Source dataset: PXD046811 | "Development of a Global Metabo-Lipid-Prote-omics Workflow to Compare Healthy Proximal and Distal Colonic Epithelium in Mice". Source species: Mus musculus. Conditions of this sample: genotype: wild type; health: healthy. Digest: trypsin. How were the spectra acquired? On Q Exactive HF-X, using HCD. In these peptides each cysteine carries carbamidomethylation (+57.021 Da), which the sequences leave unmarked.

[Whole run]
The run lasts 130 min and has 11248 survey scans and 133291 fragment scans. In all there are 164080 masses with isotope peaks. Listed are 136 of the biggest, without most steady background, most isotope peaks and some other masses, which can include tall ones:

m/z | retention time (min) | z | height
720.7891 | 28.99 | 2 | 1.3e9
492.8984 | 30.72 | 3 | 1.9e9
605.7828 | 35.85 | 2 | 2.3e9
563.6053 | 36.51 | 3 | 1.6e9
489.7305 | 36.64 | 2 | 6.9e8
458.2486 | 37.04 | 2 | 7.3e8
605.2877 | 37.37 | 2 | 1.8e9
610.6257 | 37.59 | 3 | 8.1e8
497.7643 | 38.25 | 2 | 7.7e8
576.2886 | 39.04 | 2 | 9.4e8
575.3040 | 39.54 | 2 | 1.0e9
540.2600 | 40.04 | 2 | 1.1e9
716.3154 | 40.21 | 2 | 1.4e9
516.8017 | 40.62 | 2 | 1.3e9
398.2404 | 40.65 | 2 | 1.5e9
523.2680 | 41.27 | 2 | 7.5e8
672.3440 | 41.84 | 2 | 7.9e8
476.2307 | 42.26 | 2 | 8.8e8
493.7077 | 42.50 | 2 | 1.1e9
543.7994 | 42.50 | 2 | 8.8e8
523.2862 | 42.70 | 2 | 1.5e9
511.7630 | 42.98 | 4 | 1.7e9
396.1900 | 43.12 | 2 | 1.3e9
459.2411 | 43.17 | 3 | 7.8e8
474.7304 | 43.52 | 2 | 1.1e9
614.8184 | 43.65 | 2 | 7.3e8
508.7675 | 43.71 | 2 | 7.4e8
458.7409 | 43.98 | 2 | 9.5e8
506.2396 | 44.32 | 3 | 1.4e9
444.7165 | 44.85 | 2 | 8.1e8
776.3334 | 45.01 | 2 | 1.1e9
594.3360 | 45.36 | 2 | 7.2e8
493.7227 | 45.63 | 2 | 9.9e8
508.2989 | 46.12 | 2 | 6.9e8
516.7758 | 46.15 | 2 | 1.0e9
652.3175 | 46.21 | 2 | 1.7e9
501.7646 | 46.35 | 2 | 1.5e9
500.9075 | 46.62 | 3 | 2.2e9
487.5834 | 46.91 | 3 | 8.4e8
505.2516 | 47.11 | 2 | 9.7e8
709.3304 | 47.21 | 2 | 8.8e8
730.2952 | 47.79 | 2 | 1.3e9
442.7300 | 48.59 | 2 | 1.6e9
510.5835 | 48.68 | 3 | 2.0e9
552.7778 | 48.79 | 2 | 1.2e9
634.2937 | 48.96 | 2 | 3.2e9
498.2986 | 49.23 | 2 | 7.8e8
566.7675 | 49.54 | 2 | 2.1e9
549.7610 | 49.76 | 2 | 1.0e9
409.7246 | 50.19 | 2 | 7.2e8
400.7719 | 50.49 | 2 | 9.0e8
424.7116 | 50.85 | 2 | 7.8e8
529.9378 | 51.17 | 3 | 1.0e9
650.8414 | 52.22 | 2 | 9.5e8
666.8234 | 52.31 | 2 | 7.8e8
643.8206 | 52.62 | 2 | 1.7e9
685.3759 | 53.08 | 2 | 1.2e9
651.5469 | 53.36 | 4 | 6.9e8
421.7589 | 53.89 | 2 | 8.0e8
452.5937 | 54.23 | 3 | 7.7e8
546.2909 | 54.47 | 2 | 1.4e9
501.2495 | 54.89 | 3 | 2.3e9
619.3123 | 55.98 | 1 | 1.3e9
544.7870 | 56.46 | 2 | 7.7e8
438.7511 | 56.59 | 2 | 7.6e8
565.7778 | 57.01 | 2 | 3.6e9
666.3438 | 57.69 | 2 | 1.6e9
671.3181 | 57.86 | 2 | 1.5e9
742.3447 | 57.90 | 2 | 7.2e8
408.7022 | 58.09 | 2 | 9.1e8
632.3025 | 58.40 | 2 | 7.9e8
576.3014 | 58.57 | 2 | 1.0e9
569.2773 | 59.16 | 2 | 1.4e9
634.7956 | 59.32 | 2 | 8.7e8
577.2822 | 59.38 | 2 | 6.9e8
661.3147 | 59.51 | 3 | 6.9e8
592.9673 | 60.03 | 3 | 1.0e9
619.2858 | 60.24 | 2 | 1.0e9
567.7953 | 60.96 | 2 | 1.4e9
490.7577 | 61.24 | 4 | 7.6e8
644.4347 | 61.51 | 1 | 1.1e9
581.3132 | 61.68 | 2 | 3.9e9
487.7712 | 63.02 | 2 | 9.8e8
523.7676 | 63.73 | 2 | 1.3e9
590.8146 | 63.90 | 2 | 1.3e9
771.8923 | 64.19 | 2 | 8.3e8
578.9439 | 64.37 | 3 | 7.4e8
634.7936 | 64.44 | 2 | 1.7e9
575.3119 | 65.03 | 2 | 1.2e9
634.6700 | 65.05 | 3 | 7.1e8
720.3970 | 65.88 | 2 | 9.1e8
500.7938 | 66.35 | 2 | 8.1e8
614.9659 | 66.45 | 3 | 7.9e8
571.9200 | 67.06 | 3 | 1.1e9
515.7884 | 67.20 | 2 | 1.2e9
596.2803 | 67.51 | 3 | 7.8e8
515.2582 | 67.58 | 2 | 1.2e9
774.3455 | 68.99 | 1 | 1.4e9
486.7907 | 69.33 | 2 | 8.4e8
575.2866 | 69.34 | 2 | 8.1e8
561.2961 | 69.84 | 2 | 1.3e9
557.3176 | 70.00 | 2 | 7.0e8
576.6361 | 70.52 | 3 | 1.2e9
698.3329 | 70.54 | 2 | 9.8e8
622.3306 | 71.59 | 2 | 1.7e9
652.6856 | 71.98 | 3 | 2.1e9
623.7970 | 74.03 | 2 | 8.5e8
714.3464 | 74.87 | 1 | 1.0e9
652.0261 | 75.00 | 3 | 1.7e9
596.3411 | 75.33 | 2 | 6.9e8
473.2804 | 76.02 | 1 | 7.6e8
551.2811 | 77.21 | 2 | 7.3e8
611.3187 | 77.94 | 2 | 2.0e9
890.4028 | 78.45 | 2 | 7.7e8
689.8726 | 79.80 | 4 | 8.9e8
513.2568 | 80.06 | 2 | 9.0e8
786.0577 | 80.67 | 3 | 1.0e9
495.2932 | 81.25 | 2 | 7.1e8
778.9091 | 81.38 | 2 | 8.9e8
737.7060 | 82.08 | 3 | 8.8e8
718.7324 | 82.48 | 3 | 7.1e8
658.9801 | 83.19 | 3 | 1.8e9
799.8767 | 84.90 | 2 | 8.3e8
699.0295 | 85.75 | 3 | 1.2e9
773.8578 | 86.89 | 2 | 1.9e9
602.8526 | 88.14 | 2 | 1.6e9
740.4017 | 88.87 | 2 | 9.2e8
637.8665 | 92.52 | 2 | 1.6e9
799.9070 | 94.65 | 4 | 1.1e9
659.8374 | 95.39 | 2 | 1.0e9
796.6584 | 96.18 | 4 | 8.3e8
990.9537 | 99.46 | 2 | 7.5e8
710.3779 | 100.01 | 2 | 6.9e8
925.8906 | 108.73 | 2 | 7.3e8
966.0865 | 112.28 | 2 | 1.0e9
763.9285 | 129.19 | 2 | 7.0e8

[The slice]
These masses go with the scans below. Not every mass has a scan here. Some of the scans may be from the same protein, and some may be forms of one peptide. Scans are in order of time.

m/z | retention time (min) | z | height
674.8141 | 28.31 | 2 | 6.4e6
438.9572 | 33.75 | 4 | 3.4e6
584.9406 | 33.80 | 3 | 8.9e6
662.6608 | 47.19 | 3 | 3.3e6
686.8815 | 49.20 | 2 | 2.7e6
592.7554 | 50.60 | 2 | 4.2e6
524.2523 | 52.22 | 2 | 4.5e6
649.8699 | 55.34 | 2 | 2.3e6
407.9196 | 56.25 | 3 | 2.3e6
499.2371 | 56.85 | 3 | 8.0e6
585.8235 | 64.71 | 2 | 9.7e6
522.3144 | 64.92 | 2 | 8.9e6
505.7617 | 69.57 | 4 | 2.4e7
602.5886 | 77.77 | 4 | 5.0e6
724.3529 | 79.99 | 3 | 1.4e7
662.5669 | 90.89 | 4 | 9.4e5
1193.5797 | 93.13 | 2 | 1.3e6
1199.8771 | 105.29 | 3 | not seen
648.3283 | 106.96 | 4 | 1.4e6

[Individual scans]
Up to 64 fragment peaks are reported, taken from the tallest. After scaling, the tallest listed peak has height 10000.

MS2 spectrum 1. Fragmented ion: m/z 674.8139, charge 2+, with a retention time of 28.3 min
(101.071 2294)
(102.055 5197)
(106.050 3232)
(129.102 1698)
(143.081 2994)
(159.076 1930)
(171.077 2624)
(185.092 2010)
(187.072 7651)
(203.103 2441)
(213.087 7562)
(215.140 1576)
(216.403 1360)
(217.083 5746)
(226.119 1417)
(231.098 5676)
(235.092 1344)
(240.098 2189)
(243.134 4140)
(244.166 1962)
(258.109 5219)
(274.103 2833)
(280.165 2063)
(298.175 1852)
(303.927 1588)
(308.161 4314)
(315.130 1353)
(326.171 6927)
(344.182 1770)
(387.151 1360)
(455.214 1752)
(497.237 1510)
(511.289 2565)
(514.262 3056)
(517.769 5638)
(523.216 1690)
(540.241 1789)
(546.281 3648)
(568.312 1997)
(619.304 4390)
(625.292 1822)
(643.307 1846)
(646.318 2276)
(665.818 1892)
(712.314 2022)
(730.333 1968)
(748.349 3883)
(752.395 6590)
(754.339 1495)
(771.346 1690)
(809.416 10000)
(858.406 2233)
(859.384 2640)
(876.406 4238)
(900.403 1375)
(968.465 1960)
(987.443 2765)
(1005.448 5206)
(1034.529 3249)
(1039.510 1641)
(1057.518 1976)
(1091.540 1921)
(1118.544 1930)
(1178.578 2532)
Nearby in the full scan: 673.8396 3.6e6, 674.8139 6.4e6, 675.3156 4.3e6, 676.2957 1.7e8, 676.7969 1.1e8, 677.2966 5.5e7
Fragment assignments:
| m/z | ion |
|---|---|
| 101.071 | imm. Q |
| 102.055 | a1 |
| 106.050 | y1 |
| 159.076 | internal-GE-CO |
| 187.072 | internal-GE |
| 203.103 | a2 |
| 213.087 | b2-H2O |
| 215.140 | internal-TI |
| 217.083 | y2-H2O |
| 231.098 | b2 |
| 235.092 | y2 |
| 240.098 | internal-EQ-H2O |
| 243.134 | internal-IE |
| 258.109 | internal-EQ |
| 274.103 | y3-H2O |
| 326.171 | b3-H2O |
| 344.182 | b3 |
| 387.151 | internal-EQE |
| 455.214 | b4-H2O |
| 514.262 | internal-QEKQ |
| 619.304 | y6 |
| 665.818 | prec-H2O^2 |
| 712.314 | b6-H2O |
| 730.333 | b6 |
| 748.349 | y7 |
| 859.384 | y8-NH3 |
| 876.406 | y8 |
| 968.465 | b8-H2O |
| 987.443 | y9-H2O |
| 1005.448 | y9 |
| 1039.510 | b9-H2O |
| 1057.518 | b9 |
| 1118.544 | y10 |
Proposed peptide: ETIEQEKQAGES
Certainty: high, 99%
Source protein: Thymosin beta-4 (Tmsb4x, P20065)

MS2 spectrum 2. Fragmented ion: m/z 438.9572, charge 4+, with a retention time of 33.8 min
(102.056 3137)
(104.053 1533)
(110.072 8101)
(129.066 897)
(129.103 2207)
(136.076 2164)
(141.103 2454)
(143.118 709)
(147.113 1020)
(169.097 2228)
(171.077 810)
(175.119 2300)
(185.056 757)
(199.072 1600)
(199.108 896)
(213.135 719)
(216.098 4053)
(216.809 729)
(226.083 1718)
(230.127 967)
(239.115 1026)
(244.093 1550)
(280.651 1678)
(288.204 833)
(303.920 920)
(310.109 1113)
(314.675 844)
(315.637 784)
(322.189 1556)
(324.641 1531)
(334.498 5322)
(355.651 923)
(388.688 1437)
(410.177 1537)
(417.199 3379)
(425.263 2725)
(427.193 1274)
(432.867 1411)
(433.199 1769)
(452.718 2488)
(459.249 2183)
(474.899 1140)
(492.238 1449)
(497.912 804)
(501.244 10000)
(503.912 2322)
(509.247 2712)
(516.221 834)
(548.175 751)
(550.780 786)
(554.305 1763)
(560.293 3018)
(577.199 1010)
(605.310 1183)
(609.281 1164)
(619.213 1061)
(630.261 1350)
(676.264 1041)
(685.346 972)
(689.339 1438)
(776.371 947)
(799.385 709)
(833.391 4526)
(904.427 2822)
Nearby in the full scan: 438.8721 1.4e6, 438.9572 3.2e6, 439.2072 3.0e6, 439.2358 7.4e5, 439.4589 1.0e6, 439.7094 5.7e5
Fragment assignments:
| m/z | ion |
|---|---|
| 102.056 | imm. E |
| 110.072 | imm. H |
| 129.066 | internal-AG |
| 141.103 | internal-PA-CO |
| 169.097 | internal-PA |
| 175.119 | y1 |
| 216.098 | a2 |
| 226.083 | b2-H2O |
| 230.127 | y3^2 |
| 244.093 | b2 |
| 280.651 | y4^2 |
| 322.189 | y2 |
| 334.498 | y9^3 |
| 388.688 | y6^2 |
| 417.199 | y7^2 |
| 452.718 | y8^2 |
| 459.249 | y3 |
| 474.899 | y14^3 |
| 492.238 | y9-H2O^2 |
| 501.244 | y9^2 |
| 503.912 | y15^3 |
| 550.780 | y10^2 |
| 560.293 | y4 |
| 689.339 | y5 |
| 776.371 | y6 |
| 833.391 | y7 |
| 904.427 | y8 |
Proposed peptide: NESGGHAVPAGSETHFR
Certainty: high, 99%
Source protein: BolA-like protein 1 (Bola1, Q9D8S9)
Likely also present: HTNYNMEHIR (3+), giving b2 239.115, y2 288.204, y3 425.263, b4 516.221, y4 554.305, b5 630.261, y5 685.346, y6 799.385

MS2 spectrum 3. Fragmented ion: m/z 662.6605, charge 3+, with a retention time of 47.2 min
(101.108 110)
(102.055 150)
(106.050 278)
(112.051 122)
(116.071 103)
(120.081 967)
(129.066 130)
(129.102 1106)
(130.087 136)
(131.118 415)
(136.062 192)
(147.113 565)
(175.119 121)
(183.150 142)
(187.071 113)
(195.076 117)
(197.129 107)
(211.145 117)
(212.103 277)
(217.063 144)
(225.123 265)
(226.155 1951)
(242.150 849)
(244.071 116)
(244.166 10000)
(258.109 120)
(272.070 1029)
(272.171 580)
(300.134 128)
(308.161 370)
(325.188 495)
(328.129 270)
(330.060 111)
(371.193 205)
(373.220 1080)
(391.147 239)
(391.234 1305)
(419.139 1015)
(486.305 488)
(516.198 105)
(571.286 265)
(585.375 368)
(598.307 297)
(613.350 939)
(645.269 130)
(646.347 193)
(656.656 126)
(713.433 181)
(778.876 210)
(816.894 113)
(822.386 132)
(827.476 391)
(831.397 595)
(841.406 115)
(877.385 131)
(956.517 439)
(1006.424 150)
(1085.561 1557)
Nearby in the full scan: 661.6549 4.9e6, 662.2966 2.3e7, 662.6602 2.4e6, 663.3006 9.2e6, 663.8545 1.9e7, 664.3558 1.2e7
Fragment assignments:
| m/z | ion |
|---|---|
| 101.108 | imm. K |
| 102.055 | imm. E |
| 106.050 | y1 |
| 195.076 | b2-NH3 |
| 212.103 | b2 |
| 308.161 | b3-NH3 |
| 325.188 | b3 |
| 656.656 | prec-H2O^3 |
| 822.386 | y15-H2O^2 |
| 831.397 | y15^2 |
| 877.385 | y8 |
| 1006.424 | y9 |
Proposed peptide: NPLPSKETIEQ(+0.98)EKQAGES
Certainty: low, 40%
Next best: NPLPSKETIEQEKQ(+0.98)AGES (very low, 35%)
These differ only in where the modification sits.
Source protein: Thymosin beta-4 (Tmsb4x, P20065), if the peptide is right

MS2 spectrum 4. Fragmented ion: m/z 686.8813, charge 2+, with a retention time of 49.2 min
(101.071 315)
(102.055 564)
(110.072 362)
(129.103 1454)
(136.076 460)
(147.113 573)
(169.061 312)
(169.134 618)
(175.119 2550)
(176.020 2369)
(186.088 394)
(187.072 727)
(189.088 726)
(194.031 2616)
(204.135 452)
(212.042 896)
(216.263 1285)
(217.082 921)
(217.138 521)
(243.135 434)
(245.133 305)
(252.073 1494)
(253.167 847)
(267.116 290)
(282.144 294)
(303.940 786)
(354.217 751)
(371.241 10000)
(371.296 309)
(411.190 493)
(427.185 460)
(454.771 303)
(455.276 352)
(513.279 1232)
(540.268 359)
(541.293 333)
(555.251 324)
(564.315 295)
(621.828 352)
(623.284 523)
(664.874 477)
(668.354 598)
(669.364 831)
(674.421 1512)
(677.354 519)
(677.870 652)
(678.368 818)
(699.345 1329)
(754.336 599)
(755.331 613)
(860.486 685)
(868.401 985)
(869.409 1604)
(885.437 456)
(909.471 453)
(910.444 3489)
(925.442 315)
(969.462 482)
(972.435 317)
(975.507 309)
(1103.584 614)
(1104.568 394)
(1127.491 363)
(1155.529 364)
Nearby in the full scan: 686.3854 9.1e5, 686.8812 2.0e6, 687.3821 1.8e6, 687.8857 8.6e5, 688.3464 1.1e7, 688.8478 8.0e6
Fragment assignments:
| m/z | ion |
|---|---|
| 101.071 | imm. Q |
| 175.119 | y1 |
| 253.167 | b2-NH3 |
| 513.279 | b4 |
| 621.828 | y11-NH3^2 |
| 674.421 | y6 |
| 678.368 | prec-NH3^2 |
| 699.345 | b6 |
| 860.486 | y8 |
| 885.437 | b8 |
| 975.507 | y9 |
Proposed peptide: IRQDADSVITVR
Certainty: high, 99%
Source protein: Golgi resident protein GCP60 (Acbd3, Q8BMP6)

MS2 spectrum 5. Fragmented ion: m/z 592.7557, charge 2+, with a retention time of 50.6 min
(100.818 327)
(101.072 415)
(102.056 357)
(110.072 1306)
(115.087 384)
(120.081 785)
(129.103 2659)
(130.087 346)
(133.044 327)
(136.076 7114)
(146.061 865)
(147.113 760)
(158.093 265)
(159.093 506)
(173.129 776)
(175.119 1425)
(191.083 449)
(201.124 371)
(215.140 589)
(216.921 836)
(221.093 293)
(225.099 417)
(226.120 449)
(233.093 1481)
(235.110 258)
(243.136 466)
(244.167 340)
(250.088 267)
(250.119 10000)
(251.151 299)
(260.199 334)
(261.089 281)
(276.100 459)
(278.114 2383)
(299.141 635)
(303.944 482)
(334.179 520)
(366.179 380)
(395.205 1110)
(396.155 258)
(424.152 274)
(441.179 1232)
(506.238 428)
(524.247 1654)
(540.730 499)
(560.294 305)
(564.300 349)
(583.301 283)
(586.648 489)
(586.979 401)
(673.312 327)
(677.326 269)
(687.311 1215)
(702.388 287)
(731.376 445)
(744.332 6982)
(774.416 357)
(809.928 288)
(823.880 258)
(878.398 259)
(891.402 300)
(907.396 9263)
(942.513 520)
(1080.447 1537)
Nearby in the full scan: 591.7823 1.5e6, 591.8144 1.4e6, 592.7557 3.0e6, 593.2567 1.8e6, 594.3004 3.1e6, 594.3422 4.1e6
Fragment assignments:
| m/z | ion |
|---|---|
| 136.076 | imm. Y |
| 158.093 | y1-NH3 |
| 175.119 | y1 |
| 221.093 | internal-YG |
| 250.119 | a2 |
| 261.089 | b2-NH3 |
| 278.114 | b2 |
| 395.205 | y3 |
| 424.152 | b3-NH3 |
| 441.179 | b3 |
| 506.238 | y4-H2O |
| 524.247 | y4 |
| 687.311 | y5 |
| 744.332 | y6 |
| 907.396 | y7 |
Proposed peptide: NYYGYQ(+0.98)GYR
Certainty: high, 99%
Source protein: Heterogeneous nuclear ribonucleoprotein U-like protein 2 (Hnrnpul2, Q00PI9)

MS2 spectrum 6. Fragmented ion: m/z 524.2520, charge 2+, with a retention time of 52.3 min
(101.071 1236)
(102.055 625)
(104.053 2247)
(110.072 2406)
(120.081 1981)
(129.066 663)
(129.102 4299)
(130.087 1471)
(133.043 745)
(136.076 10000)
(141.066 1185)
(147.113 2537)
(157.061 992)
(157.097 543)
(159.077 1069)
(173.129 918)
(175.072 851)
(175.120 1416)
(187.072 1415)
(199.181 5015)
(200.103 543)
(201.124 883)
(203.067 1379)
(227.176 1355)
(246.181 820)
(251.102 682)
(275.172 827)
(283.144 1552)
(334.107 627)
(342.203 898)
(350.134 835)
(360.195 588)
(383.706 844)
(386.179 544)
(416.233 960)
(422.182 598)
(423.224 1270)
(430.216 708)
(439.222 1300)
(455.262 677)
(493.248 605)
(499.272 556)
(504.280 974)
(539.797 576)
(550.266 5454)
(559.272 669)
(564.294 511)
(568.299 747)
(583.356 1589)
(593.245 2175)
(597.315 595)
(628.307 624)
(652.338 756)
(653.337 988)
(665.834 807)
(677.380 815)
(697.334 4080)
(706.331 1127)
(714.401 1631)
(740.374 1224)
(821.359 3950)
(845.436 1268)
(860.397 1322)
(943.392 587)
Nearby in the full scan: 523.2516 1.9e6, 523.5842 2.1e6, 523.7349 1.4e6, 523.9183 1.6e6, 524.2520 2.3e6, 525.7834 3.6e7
Fragment assignments:
| m/z | ion |
|---|---|
| 104.053 | imm. M |
| 110.072 | imm. H |
| 129.102 | y1-H2O |
| 130.087 | y1-NH3 |
| 147.113 | y1 |
| 175.072 | a2 |
| 203.067 | b2 |
| 246.181 | y2 |
| 334.107 | b3 |
| 423.224 | y7^2 |
| 583.356 | y5 |
| 714.401 | y6 |
| 845.436 | y7 |
Proposed peptide: SDMMSHLVK
Certainty: high, 99%
Source protein: DNA replication licensing factor MCM5 (Mcm5, P49718)
Likely also present: ADYFGSCVK (2+), giving b2 187.072, b3 350.134, y4 493.248, y5 550.266, y6 697.334, y7 860.397

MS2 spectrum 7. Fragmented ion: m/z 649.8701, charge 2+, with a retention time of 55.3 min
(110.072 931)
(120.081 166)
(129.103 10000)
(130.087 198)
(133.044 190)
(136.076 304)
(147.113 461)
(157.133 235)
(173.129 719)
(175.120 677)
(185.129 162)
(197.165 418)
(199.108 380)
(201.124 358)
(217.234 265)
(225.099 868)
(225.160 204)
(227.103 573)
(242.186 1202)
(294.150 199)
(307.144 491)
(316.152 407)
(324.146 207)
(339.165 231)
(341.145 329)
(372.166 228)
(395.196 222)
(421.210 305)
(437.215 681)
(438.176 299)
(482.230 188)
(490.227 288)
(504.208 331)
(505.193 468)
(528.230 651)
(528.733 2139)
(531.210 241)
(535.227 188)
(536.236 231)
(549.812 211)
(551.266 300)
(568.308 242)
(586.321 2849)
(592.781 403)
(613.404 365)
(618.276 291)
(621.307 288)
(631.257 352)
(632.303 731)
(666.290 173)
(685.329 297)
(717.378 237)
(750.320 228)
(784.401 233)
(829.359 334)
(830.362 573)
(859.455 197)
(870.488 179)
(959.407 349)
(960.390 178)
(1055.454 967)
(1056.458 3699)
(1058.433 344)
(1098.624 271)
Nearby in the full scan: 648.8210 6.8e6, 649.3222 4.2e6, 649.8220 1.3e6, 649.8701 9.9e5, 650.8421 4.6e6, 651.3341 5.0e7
Fragment assignments:
| m/z | ion |
|---|---|
| 129.103 | y1-H2O |
| 130.087 | y1-NH3 |
| 147.113 | y1 |
| 173.129 | a2 |
| 201.124 | b2 |
| 316.152 | b3 |
| 549.812 | y9^2 |
| 568.308 | b10-NH3^2 |
| 613.404 | y5 |
| 1098.624 | y9 |
Proposed peptide: SIDLQEPLQKK
Certainty: fairly high, 90%
Source protein: Bifunctional UDP-N-acetylglucosamine 2-epimerase/N-acetylmannosamine kinase (Gne, Q91WG8)
Likely also present: LKPEYDIMCK (2+), giving b2 242.186, y2 307.144, y4 551.266, y6 829.359, b7 859.455, y8 1055.454

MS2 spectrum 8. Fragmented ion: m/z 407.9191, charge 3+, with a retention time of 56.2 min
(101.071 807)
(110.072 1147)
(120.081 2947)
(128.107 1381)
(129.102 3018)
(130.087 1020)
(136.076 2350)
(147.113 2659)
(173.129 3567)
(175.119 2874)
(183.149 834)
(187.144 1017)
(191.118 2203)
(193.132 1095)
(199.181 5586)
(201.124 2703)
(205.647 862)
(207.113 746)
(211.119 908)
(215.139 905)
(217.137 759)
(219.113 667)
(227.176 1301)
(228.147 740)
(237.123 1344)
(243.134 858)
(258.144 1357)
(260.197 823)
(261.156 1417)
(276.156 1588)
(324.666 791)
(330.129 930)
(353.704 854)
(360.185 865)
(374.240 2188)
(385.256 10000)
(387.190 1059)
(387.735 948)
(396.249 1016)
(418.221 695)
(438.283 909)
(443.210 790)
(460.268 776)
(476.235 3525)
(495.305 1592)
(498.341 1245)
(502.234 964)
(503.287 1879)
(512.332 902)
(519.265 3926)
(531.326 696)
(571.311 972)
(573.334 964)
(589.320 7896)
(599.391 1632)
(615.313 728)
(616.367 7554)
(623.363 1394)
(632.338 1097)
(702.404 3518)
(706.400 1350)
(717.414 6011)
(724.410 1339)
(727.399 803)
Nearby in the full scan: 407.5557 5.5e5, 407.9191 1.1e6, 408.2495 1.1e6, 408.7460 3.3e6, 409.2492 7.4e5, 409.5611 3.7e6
Fragment assignments:
| m/z | ion |
|---|---|
| 101.071 | imm. Q |
| 175.119 | y1 |
| 193.132 | y3^2 |
| 211.119 | b2-NH3 |
| 228.147 | b2 |
| 353.704 | b7-H2O^2 |
| 385.256 | y3 |
| 438.283 | b4 |
| 495.305 | b5 |
| 498.341 | y4 |
| 599.391 | y5 |
| 623.363 | b6 |
| 706.400 | b7-H2O |
| 724.410 | b7 |
Proposed peptide: ARPLGQTLPLR
Certainty: high, 99%
Source protein: Echinoderm microtubule-associated protein-like 1 (Eml1, Q05BC3)

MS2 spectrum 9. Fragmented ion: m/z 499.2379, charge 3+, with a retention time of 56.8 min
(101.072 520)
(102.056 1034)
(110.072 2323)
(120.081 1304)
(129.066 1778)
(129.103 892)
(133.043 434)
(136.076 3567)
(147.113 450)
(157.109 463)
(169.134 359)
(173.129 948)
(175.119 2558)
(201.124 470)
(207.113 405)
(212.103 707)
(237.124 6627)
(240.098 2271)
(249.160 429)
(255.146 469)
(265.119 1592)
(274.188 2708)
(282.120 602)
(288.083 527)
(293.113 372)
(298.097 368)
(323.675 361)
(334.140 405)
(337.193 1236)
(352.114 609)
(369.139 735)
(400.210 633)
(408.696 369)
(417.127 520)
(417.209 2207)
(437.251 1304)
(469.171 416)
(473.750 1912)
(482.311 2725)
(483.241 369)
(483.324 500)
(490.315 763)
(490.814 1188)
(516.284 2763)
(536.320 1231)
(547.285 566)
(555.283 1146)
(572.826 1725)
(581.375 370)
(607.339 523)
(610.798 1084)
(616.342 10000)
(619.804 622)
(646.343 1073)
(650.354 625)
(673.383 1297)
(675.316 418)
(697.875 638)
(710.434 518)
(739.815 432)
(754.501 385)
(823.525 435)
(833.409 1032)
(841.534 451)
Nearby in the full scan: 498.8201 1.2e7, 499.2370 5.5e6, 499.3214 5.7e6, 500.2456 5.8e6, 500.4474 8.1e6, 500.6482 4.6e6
Fragment assignments:
| m/z | ion |
|---|---|
| 101.072 | imm. Q |
| 102.056 | a1 |
| 110.072 | imm. H |
| 133.043 | imm. C(cam) |
| 136.076 | imm. Y |
| 157.109 | y1-H2O |
| 175.119 | y1 |
| 240.098 | b2-H2O |
| 274.188 | y2 |
| 337.193 | y5^2 |
| 369.139 | b3-H2O |
| 408.696 | y6-NH3^2 |
| 417.209 | y6^2 |
| 437.251 | y3 |
| 473.750 | y7^2 |
| 536.320 | y4 |
| 555.283 | y8^2 |
| 610.798 | y9-H2O^2 |
| 619.804 | y9^2 |
| 673.383 | y5 |
| 675.316 | y10-NH3^2 |
| 833.409 | y6 |
Proposed peptide: EQEYLCHVYVR
Certainty: high, 99%
Source protein: Synaptobrevin homolog YKT6 (Ykt6, Q9CQW1)

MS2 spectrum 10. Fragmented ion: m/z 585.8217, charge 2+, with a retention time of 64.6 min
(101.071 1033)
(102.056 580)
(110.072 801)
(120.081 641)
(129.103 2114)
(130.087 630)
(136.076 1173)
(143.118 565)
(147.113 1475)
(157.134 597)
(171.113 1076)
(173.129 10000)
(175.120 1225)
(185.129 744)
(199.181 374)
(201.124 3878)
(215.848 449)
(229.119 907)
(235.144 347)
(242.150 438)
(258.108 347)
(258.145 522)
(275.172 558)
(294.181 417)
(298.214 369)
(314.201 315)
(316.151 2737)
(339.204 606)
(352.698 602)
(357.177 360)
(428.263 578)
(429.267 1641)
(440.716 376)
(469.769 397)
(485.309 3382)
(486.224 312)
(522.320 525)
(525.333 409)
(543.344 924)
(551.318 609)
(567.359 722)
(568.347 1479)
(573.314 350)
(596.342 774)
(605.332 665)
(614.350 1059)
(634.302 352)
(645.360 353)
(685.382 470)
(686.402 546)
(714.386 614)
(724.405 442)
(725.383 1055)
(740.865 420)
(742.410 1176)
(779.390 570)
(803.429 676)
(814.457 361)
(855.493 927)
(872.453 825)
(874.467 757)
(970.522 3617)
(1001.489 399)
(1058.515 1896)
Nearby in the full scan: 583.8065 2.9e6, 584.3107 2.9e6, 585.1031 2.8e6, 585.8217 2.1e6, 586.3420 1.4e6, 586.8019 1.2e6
Against scan 7, the neutral mass is about 128.10 Da lighter. Shared peaks include that scan's b2, b3 and y1. Shifted by that mass: scan 7's y5 to 485.309 (y4 here), y9 to 970.522 (y8 here).
Fragment assignments:
| m/z | ion |
|---|---|
| 101.071 | imm. Q |
| 102.056 | imm. E |
| 129.103 | y1-H2O |
| 130.087 | y1-NH3 |
| 147.113 | y1 |
| 173.129 | a2 |
| 201.124 | b2 |
| 229.119 | internal-ID |
| 242.150 | internal-LQ |
| 258.108 | internal-QE |
| 258.145 | y2-NH3 |
| 275.172 | y2 |
| 316.151 | b3 |
| 339.204 | internal-PLQ |
| 357.177 | internal-DLQ |
| 485.309 | y4 |
| 486.224 | internal-DLQE |
| 596.342 | y5-H2O |
| 614.350 | y5 |
| 724.405 | y6-H2O |
| 725.383 | y6-NH3 |
| 742.410 | y6 |
| 855.493 | y7 |
| 970.522 | y8 |
Proposed peptide: SIDLQEPLQK
Certainty: high, 99%
Source protein: Bifunctional UDP-N-acetylglucosamine 2-epimerase/N-acetylmannosamine kinase (Gne, Q91WG8)

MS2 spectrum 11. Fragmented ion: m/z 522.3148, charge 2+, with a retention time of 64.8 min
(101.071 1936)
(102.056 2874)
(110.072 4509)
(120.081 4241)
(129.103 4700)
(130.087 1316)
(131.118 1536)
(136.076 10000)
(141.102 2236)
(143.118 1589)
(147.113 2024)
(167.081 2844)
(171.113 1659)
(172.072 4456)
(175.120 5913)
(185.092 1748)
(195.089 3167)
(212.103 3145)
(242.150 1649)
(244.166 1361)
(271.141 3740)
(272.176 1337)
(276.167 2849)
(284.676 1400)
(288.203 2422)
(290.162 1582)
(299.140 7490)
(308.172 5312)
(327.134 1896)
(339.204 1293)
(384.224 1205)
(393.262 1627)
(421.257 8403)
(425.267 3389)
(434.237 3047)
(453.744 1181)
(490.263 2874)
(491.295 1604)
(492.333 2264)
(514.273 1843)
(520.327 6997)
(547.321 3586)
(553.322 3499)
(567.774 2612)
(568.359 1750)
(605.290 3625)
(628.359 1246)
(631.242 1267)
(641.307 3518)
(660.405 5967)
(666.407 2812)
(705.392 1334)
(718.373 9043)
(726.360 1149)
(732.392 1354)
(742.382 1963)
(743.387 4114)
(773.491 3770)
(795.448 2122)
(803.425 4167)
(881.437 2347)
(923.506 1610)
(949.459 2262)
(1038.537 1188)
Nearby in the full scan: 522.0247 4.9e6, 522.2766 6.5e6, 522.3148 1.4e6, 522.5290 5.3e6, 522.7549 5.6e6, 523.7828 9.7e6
Fragment assignments:
| m/z | ion |
|---|---|
| 172.072 | b2 |
| 175.120 | y1 |
| 271.141 | b3 |
| 276.167 | y2 |
| 384.224 | b4 |
| 434.237 | y4 |
| 547.321 | y5 |
| 660.405 | y6 |
| 773.491 | y7 |
Proposed peptide: GNVILIGTTR
Certainty: high, 99%
Source protein: Echinoderm microtubule-associated protein-like 1 (Eml1, Q05BC3)
Likely also present: HGLLVPNNTTDQELQHIR (4+), giving b2 195.089, y2 288.203, b3 308.172, b4 421.257, b5 520.327, y4 553.322, y5 666.407, y6 795.448, y7 923.506, y8 1038.537

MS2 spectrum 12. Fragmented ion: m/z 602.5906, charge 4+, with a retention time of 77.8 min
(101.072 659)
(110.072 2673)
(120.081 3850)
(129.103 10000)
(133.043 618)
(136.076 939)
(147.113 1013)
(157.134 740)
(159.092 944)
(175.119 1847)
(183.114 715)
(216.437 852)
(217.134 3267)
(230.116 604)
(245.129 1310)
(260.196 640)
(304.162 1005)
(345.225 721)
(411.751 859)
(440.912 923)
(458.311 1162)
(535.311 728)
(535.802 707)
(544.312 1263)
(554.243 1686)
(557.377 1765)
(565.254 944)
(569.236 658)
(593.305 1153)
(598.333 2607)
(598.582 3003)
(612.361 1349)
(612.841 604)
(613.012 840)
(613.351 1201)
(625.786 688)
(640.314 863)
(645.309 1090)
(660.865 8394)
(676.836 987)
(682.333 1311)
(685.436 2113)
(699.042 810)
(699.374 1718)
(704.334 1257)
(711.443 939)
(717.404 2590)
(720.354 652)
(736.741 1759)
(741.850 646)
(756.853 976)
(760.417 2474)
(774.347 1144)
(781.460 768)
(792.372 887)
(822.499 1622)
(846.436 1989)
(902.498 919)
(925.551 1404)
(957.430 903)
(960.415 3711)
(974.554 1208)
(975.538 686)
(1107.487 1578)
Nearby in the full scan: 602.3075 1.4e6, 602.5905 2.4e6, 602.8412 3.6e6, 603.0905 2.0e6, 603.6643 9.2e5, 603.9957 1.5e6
Fragment assignments:
| m/z | ion |
|---|---|
| 101.072 | imm. Q |
| 110.072 | imm. H |
| 120.081 | imm. F |
| 133.043 | imm. C(cam) |
| 175.119 | y1 |
| 183.114 | b2-NH3 |
| 345.225 | y3 |
| 411.751 | y7^2 |
| 440.912 | y11^3 |
| 458.311 | y4 |
| 535.311 | b10-H2O^2 |
| 535.802 | b10-NH3^2 |
| 544.312 | b10^2 |
| 557.377 | y5 |
| 598.333 | prec-NH3^4 |
| 598.582 | prec-NH3^4 M+1 |
| 613.012 | y16^3 |
| 613.351 | y16^3 M+1 |
| 660.865 | y11^2 |
| 685.436 | y6 |
| 699.042 | y18^3 |
| 699.374 | b7 |
| 717.404 | y12^2 |
| 736.741 | y19^3 |
| 760.417 | y20^3 |
| 781.460 | y13^2 |
| 822.499 | y7 |
| 846.436 | b8 |
Proposed peptide: KALEEAGFKLPCQLHQVIVAR
Certainty: high, 99%
Source protein: Calpain-2 catalytic subunit (Capn2, O08529)

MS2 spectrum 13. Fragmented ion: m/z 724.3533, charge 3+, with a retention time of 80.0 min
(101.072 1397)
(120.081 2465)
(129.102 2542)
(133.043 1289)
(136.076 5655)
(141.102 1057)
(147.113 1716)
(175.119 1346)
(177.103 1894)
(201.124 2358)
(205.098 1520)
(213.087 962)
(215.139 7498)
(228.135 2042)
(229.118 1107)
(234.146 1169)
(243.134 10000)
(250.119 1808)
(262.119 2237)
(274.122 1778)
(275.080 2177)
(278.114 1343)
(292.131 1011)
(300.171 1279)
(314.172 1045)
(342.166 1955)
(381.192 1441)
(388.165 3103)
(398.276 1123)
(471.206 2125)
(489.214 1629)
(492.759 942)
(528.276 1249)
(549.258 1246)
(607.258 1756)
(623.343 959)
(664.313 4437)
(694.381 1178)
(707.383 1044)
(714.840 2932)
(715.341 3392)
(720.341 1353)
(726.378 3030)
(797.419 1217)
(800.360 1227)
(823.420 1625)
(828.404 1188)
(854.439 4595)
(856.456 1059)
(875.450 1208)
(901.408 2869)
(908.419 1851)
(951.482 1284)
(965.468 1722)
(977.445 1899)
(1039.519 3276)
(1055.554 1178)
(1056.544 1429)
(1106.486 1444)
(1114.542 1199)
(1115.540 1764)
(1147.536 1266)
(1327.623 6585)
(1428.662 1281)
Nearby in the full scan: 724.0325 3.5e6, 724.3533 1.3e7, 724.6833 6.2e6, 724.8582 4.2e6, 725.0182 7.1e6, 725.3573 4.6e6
Fragment assignments:
| m/z | ion |
|---|---|
| 129.102 | y1-H2O |
| 133.043 | imm. C(cam) |
| 136.076 | imm. Y |
| 147.113 | y1 |
| 215.139 | a2 |
| 243.134 | b2 |
| 388.165 | internal-ICN |
| 489.214 | internal-CNLT |
| 664.313 | y11^2 |
| 714.840 | y12^2 |
| 715.341 | y12^2 M+1 |
| 800.360 | y6 |
| 828.404 | y14^2 |
| 901.408 | y7 |
| 908.419 | y15^2 |
| 1115.540 | y9 |
| 1327.623 | y11 |
| 1428.662 | y12 |
Proposed peptide: LEICNLTPDTLTCDSYKK
Certainty: high, 99%
Source protein: Calpain-2 catalytic subunit (Capn2, O08529)

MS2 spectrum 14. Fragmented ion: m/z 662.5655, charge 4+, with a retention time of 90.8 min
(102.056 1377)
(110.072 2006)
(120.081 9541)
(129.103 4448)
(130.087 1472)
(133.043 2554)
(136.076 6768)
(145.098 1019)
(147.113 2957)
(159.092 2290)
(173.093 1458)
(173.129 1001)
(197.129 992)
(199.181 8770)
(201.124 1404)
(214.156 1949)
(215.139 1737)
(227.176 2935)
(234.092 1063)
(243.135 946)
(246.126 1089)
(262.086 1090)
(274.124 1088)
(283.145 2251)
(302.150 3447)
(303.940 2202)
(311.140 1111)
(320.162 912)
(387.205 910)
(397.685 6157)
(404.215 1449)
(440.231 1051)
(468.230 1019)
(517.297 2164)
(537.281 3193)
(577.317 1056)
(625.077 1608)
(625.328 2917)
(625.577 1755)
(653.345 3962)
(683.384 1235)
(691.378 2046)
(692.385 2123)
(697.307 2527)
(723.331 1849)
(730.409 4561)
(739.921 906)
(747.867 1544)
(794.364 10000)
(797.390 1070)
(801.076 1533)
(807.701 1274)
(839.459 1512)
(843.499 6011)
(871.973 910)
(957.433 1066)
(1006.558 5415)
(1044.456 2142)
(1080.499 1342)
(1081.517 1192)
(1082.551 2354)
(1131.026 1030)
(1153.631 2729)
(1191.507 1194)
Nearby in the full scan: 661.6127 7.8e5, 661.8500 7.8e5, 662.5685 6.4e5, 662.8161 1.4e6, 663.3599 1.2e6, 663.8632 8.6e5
Fragment assignments:
| m/z | ion |
|---|---|
| 110.072 | imm. H |
| 120.081 | imm. F |
| 133.043 | imm. C(cam) |
| 136.076 | imm. Y |
| 199.181 | a2 |
| 227.176 | b2 |
| 387.205 | b3 |
| 397.685 | y6^2 |
| 537.281 | y4 |
| 697.307 | y5 |
| 794.364 | y6 |
| 807.701 | y20^3 |
| 957.433 | y7 |
| 1044.456 | y8 |
| 1080.499 | y18^2 |
| 1131.026 | y19^2 |
| 1191.507 | y9 |
Proposed peptide: LLCTGDDFGKVHLFSYPCSQFR
Certainty: fairly high, 90%
Source protein: Echinoderm microtubule-associated protein-like 1 (Eml1, Q05BC3)
Likely also present: ATFYLNVLEQK (2+), giving y1 147.113, b2 173.093, b3 320.162, y3 404.215, y4 517.297, y6 730.409, y7 843.499, y8 1006.558, y9 1153.631

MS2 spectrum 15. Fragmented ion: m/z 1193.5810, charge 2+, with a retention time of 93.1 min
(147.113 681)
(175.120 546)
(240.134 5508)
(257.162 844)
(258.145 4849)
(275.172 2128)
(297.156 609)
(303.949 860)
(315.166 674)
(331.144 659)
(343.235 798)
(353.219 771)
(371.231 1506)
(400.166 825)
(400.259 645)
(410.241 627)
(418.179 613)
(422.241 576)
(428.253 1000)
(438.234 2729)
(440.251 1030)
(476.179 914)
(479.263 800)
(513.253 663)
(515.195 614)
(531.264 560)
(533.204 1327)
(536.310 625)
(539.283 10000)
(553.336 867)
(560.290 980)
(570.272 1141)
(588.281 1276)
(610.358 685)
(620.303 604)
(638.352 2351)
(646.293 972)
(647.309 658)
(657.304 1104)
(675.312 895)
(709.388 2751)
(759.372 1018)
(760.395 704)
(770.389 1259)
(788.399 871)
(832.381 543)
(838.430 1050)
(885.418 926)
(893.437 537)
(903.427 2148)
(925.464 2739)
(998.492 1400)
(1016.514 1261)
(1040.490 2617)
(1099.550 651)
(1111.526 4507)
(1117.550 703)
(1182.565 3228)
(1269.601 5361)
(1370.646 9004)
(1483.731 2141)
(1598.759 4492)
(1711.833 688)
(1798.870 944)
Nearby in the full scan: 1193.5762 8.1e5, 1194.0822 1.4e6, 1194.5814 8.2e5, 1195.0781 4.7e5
Fragment assignments:
| m/z | ion |
|---|---|
| 147.113 | y1 |
| 240.134 | b3-H2O |
| 257.162 | y2-H2O |
| 258.145 | b3 |
| 275.172 | y2 |
| 331.144 | internal-LGC |
| 343.235 | a4 |
| 353.219 | b4-H2O |
| 371.231 | b4 |
| 400.259 | a5 |
| 410.241 | b5-H2O |
| 418.179 | internal-LGCS |
| 428.253 | b5 |
| 438.234 | y3 |
| 476.179 | internal-CSID |
| 539.283 | y4 |
| 560.290 | a6 |
| 570.272 | b6-H2O |
| 588.281 | b6 |
| 638.352 | y5 |
| 657.304 | b7-H2O |
| 675.312 | b7 |
| 709.388 | y6 |
| 770.389 | b8-H2O |
| 788.399 | b8 |
| 838.430 | y7 |
| 885.418 | b9-H2O |
| 903.427 | b9 |
| 925.464 | y8 |
| 998.492 | b10-H2O |
| 1016.514 | b10 |
| 1040.490 | y9 |
| 1099.550 | b11-H2O |
| 1111.526 | y10 |
| 1117.550 | b11 |
| 1182.565 | y11 |
| 1269.601 | y12 |
| 1370.646 | y13 |
| 1483.731 | y14 |
| 1598.759 | y15 |
| 1711.833 | y16 |
| 1798.870 | y17 |
Proposed peptide: GSLLGCSIDITSAADSEAVTYQK
Certainty: high, 99%
Source protein: Calpain-2 catalytic subunit (Capn2, O08529)

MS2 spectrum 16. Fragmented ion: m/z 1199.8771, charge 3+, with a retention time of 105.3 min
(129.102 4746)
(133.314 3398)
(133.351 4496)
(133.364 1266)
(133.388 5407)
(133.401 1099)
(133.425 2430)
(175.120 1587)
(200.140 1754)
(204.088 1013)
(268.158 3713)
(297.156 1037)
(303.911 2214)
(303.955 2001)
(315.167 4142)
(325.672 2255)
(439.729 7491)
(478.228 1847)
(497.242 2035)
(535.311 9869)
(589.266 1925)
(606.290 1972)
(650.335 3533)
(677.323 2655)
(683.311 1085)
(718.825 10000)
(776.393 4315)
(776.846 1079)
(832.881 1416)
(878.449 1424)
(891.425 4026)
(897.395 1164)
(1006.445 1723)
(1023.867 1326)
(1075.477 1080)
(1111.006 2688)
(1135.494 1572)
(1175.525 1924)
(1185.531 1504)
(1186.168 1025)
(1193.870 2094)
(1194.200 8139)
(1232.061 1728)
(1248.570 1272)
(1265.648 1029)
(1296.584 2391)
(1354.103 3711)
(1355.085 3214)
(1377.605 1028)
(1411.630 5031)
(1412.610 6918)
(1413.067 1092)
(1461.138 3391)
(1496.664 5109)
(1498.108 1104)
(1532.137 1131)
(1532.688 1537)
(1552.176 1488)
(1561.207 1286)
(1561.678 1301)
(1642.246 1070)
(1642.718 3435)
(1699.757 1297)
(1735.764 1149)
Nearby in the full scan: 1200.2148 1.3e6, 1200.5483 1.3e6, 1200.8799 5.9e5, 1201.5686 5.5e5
Fragment assignments:
| m/z | ion |
|---|---|
| 175.120 | y1 |
| 200.140 | b2 |
| 268.158 | y4^2 |
| 297.156 | b3-H2O |
| 315.167 | b3 |
| 325.672 | y5^2 |
| 439.729 | y7^2 |
| 478.228 | b4 |
| 497.242 | y8^2 |
| 535.311 | y4 |
| 589.266 | b5-NH3 |
| 606.290 | b5 |
| 650.335 | y5 |
| 677.323 | b6 |
| 683.311 | y11^2 |
| 718.825 | y12^2 |
| 776.393 | b7 |
| 832.881 | y14^2 |
| 878.449 | y7 |
| 891.425 | b8 |
| 897.395 | y15^2 |
| 1006.445 | b9 |
| 1075.477 | y18^2 |
| 1111.006 | y19^2 |
| 1135.494 | b10 |
| 1175.525 | y20^2 |
| 1193.870 | prec-H2O^3 |
| 1194.200 | prec-NH3^3 |
| 1232.061 | y21^2 |
| 1248.570 | b11 |
| 1296.584 | y22^2 |
| 1354.103 | y23^2 |
| 1377.605 | b12 |
| 1411.630 | y24^2 |
| 1461.138 | y25^2 |
| 1496.664 | y26^2 |
| 1532.137 | b27^2 |
| 1552.176 | b28-NH3^2 |
| 1642.246 | y28^2 |
| 1699.757 | y29^2 |
Proposed peptide: KADYQAVDDEIEANIEEIDANEEDIDDGFRR
Certainty: high, 99%
Source protein: Calpain-2 catalytic subunit (Capn2, O08529)

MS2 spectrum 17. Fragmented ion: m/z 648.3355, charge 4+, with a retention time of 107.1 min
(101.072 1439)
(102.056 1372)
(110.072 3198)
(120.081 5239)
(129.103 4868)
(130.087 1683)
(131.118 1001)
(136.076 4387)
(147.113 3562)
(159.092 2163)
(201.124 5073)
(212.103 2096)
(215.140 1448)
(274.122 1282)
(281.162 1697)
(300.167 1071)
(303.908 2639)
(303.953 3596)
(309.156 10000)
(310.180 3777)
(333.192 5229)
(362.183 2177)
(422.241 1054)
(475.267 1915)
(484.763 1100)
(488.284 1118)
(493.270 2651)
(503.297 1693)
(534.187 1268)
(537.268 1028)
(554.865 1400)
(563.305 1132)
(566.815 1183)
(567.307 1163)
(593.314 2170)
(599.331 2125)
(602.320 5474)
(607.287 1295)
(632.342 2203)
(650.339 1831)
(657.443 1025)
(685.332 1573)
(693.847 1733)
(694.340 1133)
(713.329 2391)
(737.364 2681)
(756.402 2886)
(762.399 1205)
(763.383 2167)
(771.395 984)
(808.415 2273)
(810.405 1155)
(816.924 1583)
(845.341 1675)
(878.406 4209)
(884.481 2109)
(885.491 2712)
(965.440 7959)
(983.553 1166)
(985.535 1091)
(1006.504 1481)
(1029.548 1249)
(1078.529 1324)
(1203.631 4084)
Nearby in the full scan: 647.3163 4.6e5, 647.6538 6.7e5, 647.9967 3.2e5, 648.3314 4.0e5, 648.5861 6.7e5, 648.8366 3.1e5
Fragment assignments:
| m/z | ion |
|---|---|
| 101.072 | imm. Q |
| 102.056 | imm. E |
| 110.072 | imm. H |
| 120.081 | imm. F |
| 129.103 | y1-H2O |
| 130.087 | y1-NH3 |
| 147.113 | y1 |
| 159.092 | imm. W |
| 201.124 | internal-IS |
| 212.103 | internal-PN |
| 215.140 | internal-TI |
| 309.156 | internal-PPN |
| 333.192 | y2 |
| 422.241 | internal-PPNI |
| 484.763 | b8-NH3^2 |
| 493.270 | b8^2 |
| 503.297 | y4 |
| 593.314 | b10-H2O^2 |
| 602.320 | b10^2 |
| 632.342 | y5 |
| 685.332 | y12-NH3^2 |
| 693.847 | y12^2 |
| 756.402 | b13^2 |
| 763.383 | y6 |
| 771.395 | b6 |
| 878.406 | y7 |
| 965.440 | y8 |
| 985.535 | b8 |
| 1078.529 | y9 |
| 1203.631 | b10 |
Proposed peptide: HKFMVQTIFAPPNISDMEAVWK at M+1
Certainty: high, 98%
Source protein: Vesicle-associated membrane protein-associated protein A (Vapa, Q9WV55)

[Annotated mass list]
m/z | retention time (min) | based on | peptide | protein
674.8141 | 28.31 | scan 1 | ETIEQEKQAGES | Tmsb4x
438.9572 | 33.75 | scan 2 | NESGGHAVPAGSETHFR | Bola1
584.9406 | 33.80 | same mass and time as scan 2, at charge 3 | NESGGHAVPAGSETHFR | Bola1
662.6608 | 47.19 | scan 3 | NPLPSKETIEQ(+0.98)EKQAGES (only a guess) | Tmsb4x, if the peptide is right
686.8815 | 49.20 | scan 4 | IRQDADSVITVR | Acbd3
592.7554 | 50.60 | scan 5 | NYYGYQ(+0.98)GYR | Hnrnpul2
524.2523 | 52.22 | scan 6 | SDMMSHLVK | Mcm5
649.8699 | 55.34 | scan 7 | SIDLQEPLQKK | Gne
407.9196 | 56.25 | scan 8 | ARPLGQTLPLR | Eml1
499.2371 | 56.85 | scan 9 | EQEYLCHVYVR | Ykt6
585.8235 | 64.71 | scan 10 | SIDLQEPLQK | Gne
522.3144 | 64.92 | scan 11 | GNVILIGTTR | Eml1
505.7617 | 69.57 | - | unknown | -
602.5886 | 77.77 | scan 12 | KALEEAGFKLPCQLHQVIVAR | Capn2
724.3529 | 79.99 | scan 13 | LEICNLTPDTLTCDSYKK | Capn2
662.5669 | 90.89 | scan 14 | LLCTGDDFGKVHLFSYPCSQFR | Eml1
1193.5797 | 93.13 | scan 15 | GSLLGCSIDITSAADSEAVTYQK | Capn2
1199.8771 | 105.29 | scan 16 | KADYQAVDDEIEANIEEIDANEEDIDDGFRR | Capn2
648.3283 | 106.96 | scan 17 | HKFMVQTIFAPPNISDMEAVWK at M+1 | Vapa

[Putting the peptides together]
- Scans 7 and 10: 2 peptides of Bifunctional UDP-N-acetylglucosamine 2-epimerase/N-acetylmannosamine kinase (Gne, Q91WG8). These scans cover residues 376-386 of its 722 residues.
- Scans 8, 11 and 14: 3 peptides of Echinoderm microtubule-associated protein-like 1 (Eml1, Q05BC3). These scans cover residues 84-94, 513-522 and 752-773 of its 814 residues.
- Scans 12, 13, 15 and 16: 4 peptides of Calpain-2 catalytic subunit (Capn2, O08529). These scans cover residues 235-257, 338-355, 506-536 and 629-649 of its 700 residues.